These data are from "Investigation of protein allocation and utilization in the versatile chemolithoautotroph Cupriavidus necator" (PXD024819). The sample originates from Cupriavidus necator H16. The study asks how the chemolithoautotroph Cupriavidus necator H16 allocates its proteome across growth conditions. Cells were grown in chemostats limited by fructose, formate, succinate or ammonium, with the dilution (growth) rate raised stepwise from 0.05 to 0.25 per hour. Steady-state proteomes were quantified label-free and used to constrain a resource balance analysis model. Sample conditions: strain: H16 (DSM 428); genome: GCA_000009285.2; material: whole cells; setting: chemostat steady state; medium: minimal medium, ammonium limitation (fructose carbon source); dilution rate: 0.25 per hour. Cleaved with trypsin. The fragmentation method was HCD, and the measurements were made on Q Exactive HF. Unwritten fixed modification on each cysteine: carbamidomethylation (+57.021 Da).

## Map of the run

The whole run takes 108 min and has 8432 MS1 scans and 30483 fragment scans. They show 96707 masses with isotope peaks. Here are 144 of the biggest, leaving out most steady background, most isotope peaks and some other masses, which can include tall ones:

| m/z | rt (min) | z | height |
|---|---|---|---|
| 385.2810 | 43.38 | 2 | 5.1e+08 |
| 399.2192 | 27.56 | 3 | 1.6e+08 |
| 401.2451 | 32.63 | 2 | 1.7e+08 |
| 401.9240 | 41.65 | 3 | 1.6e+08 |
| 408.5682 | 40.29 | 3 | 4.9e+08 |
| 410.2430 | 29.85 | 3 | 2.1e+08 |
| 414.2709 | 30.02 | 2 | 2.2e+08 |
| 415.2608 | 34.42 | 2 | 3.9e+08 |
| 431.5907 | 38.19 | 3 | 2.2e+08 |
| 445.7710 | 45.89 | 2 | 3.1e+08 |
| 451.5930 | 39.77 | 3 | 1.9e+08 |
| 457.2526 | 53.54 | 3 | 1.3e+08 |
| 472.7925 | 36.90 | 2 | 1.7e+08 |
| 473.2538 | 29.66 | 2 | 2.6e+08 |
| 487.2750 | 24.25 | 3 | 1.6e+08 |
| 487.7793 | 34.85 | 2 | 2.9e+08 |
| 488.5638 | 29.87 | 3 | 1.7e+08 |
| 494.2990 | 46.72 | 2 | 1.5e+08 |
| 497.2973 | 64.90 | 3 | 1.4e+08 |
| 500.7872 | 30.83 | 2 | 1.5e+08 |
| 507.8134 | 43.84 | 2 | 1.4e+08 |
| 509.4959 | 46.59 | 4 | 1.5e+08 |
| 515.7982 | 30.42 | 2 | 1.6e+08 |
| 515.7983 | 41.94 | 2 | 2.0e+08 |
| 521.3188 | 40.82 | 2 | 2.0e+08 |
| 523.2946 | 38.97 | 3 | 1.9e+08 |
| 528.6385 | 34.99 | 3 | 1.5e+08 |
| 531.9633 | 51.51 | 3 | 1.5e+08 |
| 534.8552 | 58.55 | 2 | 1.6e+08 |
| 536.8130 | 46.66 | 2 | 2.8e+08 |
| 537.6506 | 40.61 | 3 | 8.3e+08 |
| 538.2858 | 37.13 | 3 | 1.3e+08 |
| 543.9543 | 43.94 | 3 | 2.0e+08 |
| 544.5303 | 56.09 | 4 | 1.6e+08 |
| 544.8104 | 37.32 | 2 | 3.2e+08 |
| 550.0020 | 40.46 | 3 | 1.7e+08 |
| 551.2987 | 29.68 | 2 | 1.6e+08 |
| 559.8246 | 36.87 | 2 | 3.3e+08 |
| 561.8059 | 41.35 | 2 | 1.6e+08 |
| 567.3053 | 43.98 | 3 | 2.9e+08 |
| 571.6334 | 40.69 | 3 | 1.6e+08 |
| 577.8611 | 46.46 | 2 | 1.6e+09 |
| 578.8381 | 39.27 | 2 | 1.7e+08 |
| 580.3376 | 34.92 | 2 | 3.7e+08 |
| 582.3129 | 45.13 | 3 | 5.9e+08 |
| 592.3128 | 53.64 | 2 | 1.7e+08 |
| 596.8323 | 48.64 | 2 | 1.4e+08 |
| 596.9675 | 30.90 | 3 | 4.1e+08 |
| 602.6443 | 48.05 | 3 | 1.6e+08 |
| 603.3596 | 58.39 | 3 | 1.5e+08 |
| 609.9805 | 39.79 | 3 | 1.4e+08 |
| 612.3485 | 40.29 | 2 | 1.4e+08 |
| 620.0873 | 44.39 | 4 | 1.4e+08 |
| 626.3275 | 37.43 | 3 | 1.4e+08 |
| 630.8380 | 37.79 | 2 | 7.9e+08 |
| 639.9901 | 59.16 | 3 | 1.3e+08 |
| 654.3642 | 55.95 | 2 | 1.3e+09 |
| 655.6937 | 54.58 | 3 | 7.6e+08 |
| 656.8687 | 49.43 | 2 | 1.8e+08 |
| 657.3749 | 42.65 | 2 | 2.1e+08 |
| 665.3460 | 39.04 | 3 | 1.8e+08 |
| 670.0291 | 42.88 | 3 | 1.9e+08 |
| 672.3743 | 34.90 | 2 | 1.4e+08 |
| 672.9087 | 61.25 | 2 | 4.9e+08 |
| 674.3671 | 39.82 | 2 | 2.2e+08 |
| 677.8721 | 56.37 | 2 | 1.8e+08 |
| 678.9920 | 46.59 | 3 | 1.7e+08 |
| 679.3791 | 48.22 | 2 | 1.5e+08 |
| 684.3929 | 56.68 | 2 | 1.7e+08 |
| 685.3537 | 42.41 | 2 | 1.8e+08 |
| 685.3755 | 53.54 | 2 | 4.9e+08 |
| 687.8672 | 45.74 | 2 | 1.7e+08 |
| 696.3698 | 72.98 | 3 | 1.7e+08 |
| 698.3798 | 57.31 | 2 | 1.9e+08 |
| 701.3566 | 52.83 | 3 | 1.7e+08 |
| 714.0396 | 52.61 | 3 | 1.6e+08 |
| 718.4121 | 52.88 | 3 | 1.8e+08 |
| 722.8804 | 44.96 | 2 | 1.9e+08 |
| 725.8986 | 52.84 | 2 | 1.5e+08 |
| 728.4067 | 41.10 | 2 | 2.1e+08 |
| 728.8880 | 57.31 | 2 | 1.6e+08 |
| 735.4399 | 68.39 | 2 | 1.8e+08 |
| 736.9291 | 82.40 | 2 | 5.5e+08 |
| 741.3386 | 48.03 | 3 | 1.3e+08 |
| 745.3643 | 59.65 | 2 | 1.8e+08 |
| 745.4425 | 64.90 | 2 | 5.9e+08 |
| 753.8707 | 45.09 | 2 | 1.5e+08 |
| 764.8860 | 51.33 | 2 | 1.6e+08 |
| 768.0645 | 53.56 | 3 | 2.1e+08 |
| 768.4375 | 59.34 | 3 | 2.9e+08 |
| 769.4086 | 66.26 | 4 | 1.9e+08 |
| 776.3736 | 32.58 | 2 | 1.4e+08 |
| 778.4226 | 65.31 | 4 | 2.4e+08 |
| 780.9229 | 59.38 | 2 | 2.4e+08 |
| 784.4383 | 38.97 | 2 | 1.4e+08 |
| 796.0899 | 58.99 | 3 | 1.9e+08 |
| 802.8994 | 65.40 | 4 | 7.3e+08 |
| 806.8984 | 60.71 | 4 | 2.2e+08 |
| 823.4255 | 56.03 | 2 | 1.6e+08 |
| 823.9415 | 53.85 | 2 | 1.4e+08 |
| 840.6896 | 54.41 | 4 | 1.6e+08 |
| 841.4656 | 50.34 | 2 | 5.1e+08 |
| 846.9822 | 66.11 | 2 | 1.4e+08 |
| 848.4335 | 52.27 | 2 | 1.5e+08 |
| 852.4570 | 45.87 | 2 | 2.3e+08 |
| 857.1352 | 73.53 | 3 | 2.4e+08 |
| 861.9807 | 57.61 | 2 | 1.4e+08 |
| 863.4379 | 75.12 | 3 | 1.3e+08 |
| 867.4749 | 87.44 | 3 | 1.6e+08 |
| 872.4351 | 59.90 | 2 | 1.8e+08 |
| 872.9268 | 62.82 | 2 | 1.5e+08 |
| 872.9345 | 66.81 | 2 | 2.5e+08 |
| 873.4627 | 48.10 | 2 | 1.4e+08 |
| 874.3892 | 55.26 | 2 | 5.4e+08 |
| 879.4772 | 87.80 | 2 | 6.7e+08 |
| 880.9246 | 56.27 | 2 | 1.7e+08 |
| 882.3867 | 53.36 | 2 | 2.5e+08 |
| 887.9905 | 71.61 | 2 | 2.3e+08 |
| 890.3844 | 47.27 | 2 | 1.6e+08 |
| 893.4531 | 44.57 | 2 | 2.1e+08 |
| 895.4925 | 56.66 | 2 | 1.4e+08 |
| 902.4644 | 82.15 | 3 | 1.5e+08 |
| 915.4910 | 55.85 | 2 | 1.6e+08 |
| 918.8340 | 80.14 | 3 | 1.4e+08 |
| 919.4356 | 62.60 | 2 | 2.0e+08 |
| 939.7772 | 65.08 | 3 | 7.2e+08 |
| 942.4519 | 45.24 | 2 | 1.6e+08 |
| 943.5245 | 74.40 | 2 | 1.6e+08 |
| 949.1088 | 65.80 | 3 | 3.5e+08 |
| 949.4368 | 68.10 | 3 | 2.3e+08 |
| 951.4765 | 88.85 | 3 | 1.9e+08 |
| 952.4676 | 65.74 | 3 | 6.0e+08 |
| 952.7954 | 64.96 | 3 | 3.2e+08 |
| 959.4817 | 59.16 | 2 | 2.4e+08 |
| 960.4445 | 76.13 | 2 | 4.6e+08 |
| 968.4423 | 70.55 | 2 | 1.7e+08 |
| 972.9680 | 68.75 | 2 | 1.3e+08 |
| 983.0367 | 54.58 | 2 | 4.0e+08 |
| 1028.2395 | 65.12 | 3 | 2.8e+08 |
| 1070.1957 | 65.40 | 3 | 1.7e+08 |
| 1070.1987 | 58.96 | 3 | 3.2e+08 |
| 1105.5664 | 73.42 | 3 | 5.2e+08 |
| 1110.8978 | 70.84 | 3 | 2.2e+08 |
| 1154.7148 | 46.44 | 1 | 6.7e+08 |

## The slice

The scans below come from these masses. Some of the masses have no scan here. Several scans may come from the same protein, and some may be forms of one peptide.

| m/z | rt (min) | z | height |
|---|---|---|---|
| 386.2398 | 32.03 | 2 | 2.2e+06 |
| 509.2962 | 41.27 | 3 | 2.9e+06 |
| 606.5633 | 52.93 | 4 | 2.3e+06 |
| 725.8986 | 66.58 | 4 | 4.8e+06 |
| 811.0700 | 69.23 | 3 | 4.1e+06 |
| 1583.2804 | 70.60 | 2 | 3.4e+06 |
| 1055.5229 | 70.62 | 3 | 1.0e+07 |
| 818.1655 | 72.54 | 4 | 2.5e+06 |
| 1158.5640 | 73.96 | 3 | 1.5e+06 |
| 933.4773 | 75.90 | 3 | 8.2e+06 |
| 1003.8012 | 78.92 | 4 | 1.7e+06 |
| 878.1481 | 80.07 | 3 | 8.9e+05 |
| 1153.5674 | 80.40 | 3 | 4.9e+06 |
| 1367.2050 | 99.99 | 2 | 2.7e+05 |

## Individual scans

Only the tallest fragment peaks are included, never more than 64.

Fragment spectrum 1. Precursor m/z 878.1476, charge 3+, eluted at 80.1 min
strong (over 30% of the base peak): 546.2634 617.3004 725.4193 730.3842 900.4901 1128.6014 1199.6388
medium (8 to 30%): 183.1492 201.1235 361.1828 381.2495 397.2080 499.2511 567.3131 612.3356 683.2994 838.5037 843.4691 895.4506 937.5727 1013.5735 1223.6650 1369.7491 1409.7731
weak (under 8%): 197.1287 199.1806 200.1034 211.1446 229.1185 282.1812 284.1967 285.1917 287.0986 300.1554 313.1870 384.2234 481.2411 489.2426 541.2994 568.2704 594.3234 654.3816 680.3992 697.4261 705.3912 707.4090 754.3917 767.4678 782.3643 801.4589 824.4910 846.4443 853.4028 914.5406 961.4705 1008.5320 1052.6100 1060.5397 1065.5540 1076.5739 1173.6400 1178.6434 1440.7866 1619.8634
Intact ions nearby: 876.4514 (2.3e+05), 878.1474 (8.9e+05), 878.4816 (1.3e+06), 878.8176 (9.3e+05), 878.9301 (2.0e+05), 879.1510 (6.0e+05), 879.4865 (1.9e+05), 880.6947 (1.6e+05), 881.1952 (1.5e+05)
Assigned peaks:
  361.1828 y3
  489.2426 y4
  546.2634 y5
  617.3004 y6
  730.3842 y7
  843.4691 y8
  900.4901 y9
  1013.5735 y10
  1128.6014 y11
  1199.6388 y12
  1409.7731 y14
  705.3912 y14^2
  200.1034 b3
  313.1870 b4
  384.2234 b5
  499.2511 b6
  612.3356 b7
  725.4193 b8
  838.5037 b9
  937.5727 b10
  1223.6650 b13
  1619.8634 b17
  481.2411 b6-18
  594.3234 b7-18
  707.4090 b8-18
  285.1917 a4
  697.4261 a8
  183.1492 internal-PL-28
  201.1235 internal-DL-28
  211.1446 internal-PL
  229.1185 internal-DL
  282.1812 internal-PLA
  284.1967 internal-IGL
  287.0986 internal-DGN
  300.1554 internal-LAD
  397.2080 internal-PLAD
  567.3131 internal-PLADIG
Leading candidate: AGALADLLLVDGNPLADIGLIAGQGER
Certainty: 99%

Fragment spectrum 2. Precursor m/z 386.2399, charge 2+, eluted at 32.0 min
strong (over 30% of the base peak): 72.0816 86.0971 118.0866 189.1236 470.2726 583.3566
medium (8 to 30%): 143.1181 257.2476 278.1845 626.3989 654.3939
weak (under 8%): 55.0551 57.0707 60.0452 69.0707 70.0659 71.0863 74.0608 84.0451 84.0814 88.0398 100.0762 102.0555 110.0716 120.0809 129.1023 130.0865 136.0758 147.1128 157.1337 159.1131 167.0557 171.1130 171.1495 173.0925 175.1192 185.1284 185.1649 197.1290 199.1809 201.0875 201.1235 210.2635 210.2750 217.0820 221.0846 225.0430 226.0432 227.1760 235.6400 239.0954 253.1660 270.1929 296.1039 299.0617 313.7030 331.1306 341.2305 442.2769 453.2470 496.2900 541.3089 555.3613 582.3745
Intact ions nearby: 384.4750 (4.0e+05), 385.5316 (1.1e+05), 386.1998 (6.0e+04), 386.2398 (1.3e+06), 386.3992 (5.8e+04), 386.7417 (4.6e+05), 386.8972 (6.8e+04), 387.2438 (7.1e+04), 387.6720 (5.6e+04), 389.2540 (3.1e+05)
Assigned peaks: no ion series assigned
Leading candidate: unidentified

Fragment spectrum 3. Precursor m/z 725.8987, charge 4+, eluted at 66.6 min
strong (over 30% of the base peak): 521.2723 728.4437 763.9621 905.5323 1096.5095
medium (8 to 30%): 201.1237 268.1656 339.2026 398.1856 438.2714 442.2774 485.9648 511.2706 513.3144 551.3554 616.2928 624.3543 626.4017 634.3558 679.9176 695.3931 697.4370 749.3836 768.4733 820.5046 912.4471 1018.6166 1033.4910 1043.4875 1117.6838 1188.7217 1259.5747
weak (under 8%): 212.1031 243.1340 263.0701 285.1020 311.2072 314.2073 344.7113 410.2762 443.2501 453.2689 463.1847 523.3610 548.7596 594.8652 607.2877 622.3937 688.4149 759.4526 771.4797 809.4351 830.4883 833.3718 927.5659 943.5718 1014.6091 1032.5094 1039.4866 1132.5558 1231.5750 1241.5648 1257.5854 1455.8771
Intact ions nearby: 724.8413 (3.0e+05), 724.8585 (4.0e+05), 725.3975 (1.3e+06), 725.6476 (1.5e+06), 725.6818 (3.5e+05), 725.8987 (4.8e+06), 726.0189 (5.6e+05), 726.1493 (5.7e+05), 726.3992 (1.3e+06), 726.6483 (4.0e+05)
Assigned peaks: no ion series assigned
Leading candidate: unidentified

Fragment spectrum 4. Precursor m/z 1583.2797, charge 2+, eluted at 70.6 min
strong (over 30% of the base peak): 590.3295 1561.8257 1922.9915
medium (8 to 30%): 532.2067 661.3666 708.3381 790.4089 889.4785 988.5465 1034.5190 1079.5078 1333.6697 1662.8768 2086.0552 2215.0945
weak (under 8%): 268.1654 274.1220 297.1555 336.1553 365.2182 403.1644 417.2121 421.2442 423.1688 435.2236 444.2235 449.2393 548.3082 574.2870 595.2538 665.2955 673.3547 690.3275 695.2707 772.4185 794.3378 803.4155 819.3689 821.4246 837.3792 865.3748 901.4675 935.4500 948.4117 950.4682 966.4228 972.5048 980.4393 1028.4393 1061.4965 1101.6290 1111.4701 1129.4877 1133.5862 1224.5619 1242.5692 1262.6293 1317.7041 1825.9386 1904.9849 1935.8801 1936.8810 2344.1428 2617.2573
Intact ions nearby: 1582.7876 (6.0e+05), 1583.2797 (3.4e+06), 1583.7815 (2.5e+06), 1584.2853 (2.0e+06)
Assigned peaks:
  365.2182 y3
  590.3295 y5
  661.3666 y6
  790.4089 y7
  889.4785 y8
  988.5465 y9
  1101.6290 y10
  1317.7041 y12
  1561.8257 y14
  1662.8768 y15
  1825.9386 y16
  1922.9915 y17
  2086.0552 y18
  2215.0945 y19
  2344.1428 y20
  2617.2573 y22
  449.2393 b4
  548.3082 b5
  708.3381 b6
  821.4246 b7
  950.4682 b8
  1079.5078 b9
  1242.5692 b10
  772.4185 y14-18^2
  1904.9849 y17-18
  1034.5190 y18-18^2
  268.1654 b3-18
  690.3275 b6-18
  803.4155 b7-18
  1061.4965 b9-18
  1224.5619 b10-18
  421.2442 a4
  274.1220 internal-CL
  297.1555 internal-APQ
  336.1553 internal-TAY
  403.1644 internal-CLE
  423.1688 internal-YVC
  435.2236 internal-TAYV
  444.2235 internal-PQAF
  532.2067 internal-CLEE
  574.2870 internal-PFSEI
  673.3547 internal-PFSEIV
Leading candidate: ITAYVCLEEYPYTPFSEIVVEAPQAFK selected as M+1
Certainty: 99%

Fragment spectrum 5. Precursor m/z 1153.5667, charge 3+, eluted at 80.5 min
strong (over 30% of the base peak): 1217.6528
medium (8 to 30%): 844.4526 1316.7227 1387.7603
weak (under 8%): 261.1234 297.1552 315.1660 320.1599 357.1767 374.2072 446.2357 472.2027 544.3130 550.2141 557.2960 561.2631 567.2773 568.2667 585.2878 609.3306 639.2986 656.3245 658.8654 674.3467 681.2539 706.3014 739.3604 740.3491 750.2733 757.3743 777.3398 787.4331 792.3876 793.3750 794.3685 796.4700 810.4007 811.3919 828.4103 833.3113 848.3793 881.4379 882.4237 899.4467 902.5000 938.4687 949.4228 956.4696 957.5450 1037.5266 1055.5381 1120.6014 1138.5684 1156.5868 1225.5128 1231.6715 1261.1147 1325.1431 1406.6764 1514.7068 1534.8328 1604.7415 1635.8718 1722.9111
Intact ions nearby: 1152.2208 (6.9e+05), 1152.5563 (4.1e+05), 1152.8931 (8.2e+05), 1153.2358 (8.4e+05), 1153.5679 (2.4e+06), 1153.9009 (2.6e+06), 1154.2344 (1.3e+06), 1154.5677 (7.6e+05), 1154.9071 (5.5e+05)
Assigned peaks:
  446.2357 y4
  561.2631 y5
  674.3467 y6
  787.4331 y7
  844.4526 y8
  957.5450 y9
  1120.6014 y10
  1217.6528 y11
  609.3306 y11^2
  1316.7227 y12
  658.8654 y12^2
  1387.7603 y13
  1534.8328 y14
  1635.8718 y15
  1722.9111 y16
  472.2027 b4
  585.2878 b5
  656.3245 b6
  757.3743 b7
  828.4103 b8
  899.4467 b9
  956.4696 b10
  1055.5381 b11
  1156.5868 b12
  1604.7415 b16
  567.2773 b5-18
  568.2667 b5-17
  639.2986 b6-17
  739.3604 b7-18
  740.3491 b7-17
  810.4007 b8-18
  811.3919 b8-17
  881.4379 b9-18
  882.4237 b9-17
  1037.5266 b11-18
  1138.5684 b12-18
  557.2960 a5
  261.1234 internal-PY
  315.1660 internal-ATAA
  320.1599 internal-TFA
  357.1767 internal-ENL
  374.2072 internal-PYL
  544.3130 internal-PYLGI
Leading candidate: EVENLATAAGVTFDADMSTFAVPYLGIIDAAER selected as M+1
Certainty: 99%

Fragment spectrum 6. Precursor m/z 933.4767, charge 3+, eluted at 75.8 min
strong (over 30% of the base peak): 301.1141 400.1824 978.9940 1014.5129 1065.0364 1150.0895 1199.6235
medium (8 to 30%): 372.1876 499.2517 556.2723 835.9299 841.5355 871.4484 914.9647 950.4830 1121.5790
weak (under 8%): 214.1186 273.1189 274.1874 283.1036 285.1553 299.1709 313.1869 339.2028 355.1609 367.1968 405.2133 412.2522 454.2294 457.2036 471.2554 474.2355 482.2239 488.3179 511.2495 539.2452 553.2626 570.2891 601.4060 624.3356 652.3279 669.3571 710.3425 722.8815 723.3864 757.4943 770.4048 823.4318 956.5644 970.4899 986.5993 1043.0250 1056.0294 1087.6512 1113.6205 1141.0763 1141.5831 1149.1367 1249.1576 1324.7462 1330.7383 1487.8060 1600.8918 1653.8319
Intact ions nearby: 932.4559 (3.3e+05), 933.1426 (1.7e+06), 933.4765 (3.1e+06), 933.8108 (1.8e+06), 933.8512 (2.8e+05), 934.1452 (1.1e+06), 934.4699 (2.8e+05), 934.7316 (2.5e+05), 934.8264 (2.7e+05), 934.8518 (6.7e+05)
Assigned peaks: no ion series assigned
Leading candidate: unidentified

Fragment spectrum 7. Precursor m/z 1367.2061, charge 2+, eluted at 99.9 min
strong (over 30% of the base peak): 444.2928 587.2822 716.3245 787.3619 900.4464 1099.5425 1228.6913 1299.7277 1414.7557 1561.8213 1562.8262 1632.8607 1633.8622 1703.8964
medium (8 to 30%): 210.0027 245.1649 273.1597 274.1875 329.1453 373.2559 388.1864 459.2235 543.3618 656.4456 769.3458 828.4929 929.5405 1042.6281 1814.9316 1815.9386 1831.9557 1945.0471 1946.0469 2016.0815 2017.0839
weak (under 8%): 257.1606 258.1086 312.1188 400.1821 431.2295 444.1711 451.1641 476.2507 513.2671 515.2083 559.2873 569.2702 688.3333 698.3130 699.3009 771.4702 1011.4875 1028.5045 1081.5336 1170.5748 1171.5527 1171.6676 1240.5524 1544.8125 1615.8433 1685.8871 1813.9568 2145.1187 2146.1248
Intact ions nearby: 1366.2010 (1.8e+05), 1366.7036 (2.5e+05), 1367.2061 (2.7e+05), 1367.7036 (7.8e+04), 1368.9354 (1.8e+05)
Assigned peaks: no ion series assigned
Leading candidate: none found

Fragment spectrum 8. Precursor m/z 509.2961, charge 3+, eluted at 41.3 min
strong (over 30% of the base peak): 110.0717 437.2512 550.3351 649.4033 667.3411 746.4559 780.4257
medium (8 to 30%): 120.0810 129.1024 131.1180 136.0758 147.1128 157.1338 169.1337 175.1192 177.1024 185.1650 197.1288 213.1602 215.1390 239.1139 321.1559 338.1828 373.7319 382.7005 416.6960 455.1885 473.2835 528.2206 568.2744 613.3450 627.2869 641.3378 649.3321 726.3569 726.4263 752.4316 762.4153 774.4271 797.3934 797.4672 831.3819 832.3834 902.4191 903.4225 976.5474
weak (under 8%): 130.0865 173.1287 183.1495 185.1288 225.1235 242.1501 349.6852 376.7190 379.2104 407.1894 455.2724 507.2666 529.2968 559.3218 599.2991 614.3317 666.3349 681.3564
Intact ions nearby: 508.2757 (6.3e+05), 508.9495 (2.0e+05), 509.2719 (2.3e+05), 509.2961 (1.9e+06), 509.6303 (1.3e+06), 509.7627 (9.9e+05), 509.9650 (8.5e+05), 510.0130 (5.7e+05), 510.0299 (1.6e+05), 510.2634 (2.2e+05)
Assigned peaks:
  175.1192 y1
  338.1828 y2
  437.2512 y3
  550.3351 y4
  649.4033 y5
  746.4559 y6
  373.7319 y6^2
  213.1602 b2
  667.3411 b6
  780.4257 b7
  976.5474 b9
  321.1559 y2-17
  649.3321 b6-18
  762.4153 b7-18
  185.1650 a2
  752.4316 a7
  169.1337 internal-PV-28
  197.1288 internal-PV
  215.1390 internal-LT
  239.1139 internal-TH
  455.1885 internal-THTD
  110.0717 imm. H
  136.0758 imm. Y
Leading candidate: VLTHTDIPVIVYR
Certainty: 99%

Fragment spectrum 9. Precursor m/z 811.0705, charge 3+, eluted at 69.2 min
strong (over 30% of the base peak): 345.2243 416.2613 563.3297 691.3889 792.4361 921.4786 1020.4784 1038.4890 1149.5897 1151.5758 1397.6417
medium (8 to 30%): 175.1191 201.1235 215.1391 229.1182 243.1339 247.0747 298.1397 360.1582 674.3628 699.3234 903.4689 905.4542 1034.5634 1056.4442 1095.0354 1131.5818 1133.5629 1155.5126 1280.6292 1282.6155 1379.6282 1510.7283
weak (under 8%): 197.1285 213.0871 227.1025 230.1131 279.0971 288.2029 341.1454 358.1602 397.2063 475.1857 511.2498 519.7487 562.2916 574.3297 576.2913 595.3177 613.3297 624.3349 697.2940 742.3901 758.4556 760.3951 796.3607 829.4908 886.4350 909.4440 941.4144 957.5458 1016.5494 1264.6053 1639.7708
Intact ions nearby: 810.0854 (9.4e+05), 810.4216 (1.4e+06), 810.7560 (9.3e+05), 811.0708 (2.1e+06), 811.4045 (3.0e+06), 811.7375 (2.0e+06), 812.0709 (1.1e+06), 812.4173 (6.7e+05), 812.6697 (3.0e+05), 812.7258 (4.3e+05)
Assigned peaks:
  175.1191 y1
  288.2029 y2
  345.2243 y3
  416.2613 y4
  563.3297 y5
  691.3889 y6
  792.4361 y7
  921.4786 y8
  1034.5634 y9
  1149.5897 y10
  1280.6292 y11
  1095.0354 y18^2
  243.1339 b2
  613.3297 b5
  760.3951 b6
  1038.4890 b8
  519.7487 b8^2
  1151.5758 b9
  576.2913 b9^2
  1282.6155 b10
  1397.6417 b11
  699.3234 b11^2
  1510.7283 b12
  1639.7708 b13
  674.3628 y6-17
  903.4689 y8-18
  1016.5494 y9-18
  1131.5818 y10-18
  595.3177 b5-18
  742.3901 b6-18
  905.4542 b7-18
  1020.4784 b8-18
  1133.5629 b9-18
  1264.6053 b10-18
  1379.6282 b11-18
  215.1391 a2
  201.1235 internal-DL-28
  229.1182 internal-DL
  230.1131 internal-TQ
  247.0747 internal-MD
  279.0971 internal-YD
  358.1602 internal-DLE
  360.1582 internal-DLM
  475.1857 internal-DLMD
Leading candidate: ELVDRFYDLMDLETQFAGLR
Certainty: 99%

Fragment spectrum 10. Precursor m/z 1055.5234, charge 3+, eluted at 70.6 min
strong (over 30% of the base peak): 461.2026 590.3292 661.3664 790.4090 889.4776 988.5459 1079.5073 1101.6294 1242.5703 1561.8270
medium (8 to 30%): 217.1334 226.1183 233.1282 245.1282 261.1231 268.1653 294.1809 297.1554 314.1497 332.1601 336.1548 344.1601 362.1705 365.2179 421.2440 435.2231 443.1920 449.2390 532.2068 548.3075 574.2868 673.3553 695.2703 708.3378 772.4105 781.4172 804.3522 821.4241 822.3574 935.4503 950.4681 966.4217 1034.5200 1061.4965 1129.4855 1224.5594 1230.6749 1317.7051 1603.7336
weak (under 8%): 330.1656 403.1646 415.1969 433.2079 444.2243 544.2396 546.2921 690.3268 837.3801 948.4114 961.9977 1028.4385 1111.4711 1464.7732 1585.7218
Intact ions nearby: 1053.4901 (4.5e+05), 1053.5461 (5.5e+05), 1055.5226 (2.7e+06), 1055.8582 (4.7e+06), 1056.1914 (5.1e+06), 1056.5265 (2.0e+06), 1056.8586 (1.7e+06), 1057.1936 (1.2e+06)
Assigned peaks:
  294.1809 y2
  365.2179 y3
  590.3292 y5
  661.3664 y6
  790.4090 y7
  889.4776 y8
  988.5459 y9
  1101.6294 y10
  1230.6749 y11
  1317.7051 y12
  1464.7732 y13
  1561.8270 y14
  781.4172 y14^2
  961.9977 y17^2
  449.2390 b4
  548.3075 b5
  708.3378 b6
  821.4241 b7
  950.4681 b8
  1079.5073 b9
  1242.5703 b10
  1603.7336 b13
  1034.5200 y18-18^2
  268.1653 b3-18
  690.3268 b6-18
  1061.4965 b9-18
  1224.5594 b10-18
  1585.7218 b13-18
  421.2440 a4
  217.1334 internal-PF-28
  226.1183 internal-PQ
  233.1282 internal-YP-28
  245.1282 internal-PF
  261.1231 internal-YP
  297.1554 internal-APQ
  314.1497 internal-PFS-18
  330.1656 internal-SEI
  332.1601 internal-PFS
  336.1548 internal-TAY
  344.1601 internal-PYT-18
  362.1705 internal-PYT
  403.1646 internal-CLE
  433.2079 internal-TPFS
  435.2231 internal-TAYV
  444.2243 internal-PQAF
  461.2026 internal-PFSE
  532.2068 internal-CLEE
  574.2868 internal-PFSEI
  673.3553 internal-PFSEIV
Leading candidate: ITAYVCLEEYPYTPFSEIVVEAPQAFK
Certainty: 99%

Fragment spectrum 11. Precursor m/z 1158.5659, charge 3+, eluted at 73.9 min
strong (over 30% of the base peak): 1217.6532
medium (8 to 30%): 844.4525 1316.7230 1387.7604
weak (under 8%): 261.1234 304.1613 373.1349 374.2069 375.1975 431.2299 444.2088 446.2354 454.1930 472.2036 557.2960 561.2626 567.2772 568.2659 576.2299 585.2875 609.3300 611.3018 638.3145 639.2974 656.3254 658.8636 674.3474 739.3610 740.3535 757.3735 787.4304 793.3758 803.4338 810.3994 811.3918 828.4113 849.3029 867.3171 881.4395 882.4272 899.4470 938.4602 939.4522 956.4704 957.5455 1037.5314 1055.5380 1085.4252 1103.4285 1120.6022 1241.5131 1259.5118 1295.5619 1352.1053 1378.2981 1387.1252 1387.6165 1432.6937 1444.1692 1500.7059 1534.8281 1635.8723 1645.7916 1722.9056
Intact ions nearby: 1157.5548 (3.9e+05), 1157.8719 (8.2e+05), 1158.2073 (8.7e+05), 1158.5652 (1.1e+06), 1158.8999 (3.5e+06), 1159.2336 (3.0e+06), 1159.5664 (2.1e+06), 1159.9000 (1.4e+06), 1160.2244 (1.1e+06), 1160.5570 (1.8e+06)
Assigned peaks:
  304.1613 y2
  375.1975 y3
  446.2354 y4
  561.2626 y5
  674.3474 y6
  787.4304 y7
  844.4525 y8
  957.5455 y9
  1120.6022 y10
  1217.6532 y11
  609.3300 y11^2
  1316.7230 y12
  658.8636 y12^2
  1387.7604 y13
  1534.8281 y14
  1635.8723 y15
  1722.9056 y16
  472.2036 b4
  585.2875 b5
  656.3254 b6
  757.3735 b7
  828.4113 b8
  899.4470 b9
  956.4704 b10
  1055.5380 b11
  454.1930 b4-18
  567.2772 b5-18
  568.2659 b5-17
  638.3145 b6-18
  639.2974 b6-17
  739.3610 b7-18
  740.3535 b7-17
  810.3994 b8-18
  881.4395 b9-18
  882.4272 b9-17
  938.4602 b10-18
  1037.5314 b11-18
  444.2088 a4
  557.2960 a5
  261.1234 internal-PY
  374.2069 internal-PYL
  431.2299 internal-AVPY
Leading candidate: EVENLATAAGVTFDADM[Oxidation]STFAVPYLGIIDAAER
Certainty: 99%

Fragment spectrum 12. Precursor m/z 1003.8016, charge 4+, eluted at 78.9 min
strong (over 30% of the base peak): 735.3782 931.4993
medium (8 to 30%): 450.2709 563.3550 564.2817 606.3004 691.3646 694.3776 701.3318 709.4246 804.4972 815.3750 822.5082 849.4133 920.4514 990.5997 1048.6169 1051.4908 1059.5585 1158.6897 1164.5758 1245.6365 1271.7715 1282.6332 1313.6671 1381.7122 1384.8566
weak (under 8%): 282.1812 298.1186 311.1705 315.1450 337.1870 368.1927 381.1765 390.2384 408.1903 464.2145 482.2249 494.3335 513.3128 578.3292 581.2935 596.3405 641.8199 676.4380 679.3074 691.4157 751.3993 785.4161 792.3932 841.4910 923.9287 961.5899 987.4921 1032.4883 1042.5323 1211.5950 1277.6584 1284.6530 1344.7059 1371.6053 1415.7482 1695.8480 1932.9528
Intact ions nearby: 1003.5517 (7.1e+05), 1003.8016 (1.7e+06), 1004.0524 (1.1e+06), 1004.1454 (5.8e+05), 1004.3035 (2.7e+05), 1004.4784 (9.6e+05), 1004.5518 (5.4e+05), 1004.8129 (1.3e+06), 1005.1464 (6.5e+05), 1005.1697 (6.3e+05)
Assigned peaks:
  735.3782 y7
  368.1927 y7^2
  931.4993 y9
  1059.5585 y10
  1245.6365 y11
  1344.7059 y12
  1415.7482 y13
  1932.9528 y18
  1313.6671 y25^2
  596.3405 b6
  709.4246 b7
  822.5082 b8
  990.5997 b10
  1158.6897 b12
  1271.7715 b13
  1384.8566 b14
  564.2817 y5-17
  1042.5323 y10-17
  311.1705 b3-18
  578.3292 b6-18
  691.4157 b7-18
  804.4972 b8-18
  282.1812 internal-LPA
  315.1450 internal-WQ
  337.1870 internal-PAPA
  381.1765 internal-PPAD
  450.2709 internal-PAPAL
  482.2249 internal-PPADT
  494.3335 internal-PVALL
  563.3550 internal-PAPALL
  581.2935 internal-PPADTV
Leading candidate: LSQPVALLPAPALLPPADTVLGPSFEAVWQPVPGATAYR selected as M+2
Certainty: 90%

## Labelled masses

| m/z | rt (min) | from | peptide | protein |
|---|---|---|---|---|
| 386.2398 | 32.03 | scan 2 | unknown | - |
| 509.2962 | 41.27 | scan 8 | VLTHTDIPVIVYR | Universal stress protein (Q0K9K4) |
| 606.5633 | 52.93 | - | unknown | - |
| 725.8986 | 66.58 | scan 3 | unknown | - |
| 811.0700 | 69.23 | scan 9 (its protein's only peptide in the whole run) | ELVDRFYDLMDLETQFAGLR | Hemoglobin-like protein (Q0KCV6) (or a close relative) (rests on one peptide) |
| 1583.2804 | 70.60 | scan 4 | ITAYVCLEEYPYTPFSEIVVEAPQAFK selected as M+1 | Universal stress protein (Q0K9K4) |
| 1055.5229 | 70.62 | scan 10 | ITAYVCLEEYPYTPFSEIVVEAPQAFK | Universal stress protein (Q0K9K4) |
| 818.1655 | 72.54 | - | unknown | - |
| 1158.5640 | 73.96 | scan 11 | EVENLATAAGVTFDADM[Oxidation]STFAVPYLGIIDAAER | Universal stress protein (Q0K9K4) |
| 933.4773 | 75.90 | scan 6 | unknown | - |
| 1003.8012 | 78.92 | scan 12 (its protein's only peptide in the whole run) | LSQPVALLPAPALLPPADTVLGPSFEAVWQPVPGATAYR selected as M+2 | Hypothetical secreted protein containing a LysM domain (Q0JZ46) (rests on one peptide) |
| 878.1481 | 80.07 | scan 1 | AGALADLLLVDGNPLADIGLIAGQGER | Amidohydrolase family protein (Q0K130) |
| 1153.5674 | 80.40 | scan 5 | EVENLATAAGVTFDADMSTFAVPYLGIIDAAER selected as M+1 | Universal stress protein (Q0K9K4) |
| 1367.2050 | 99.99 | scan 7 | unknown | - |

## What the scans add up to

- Scans 4, 5, 8, 10 and 11: 3 peptides of Universal stress protein (H16_A2220, Q0K9K4). These scans cover residues 33-59, 72-104 and 132-144 of its 144 residues.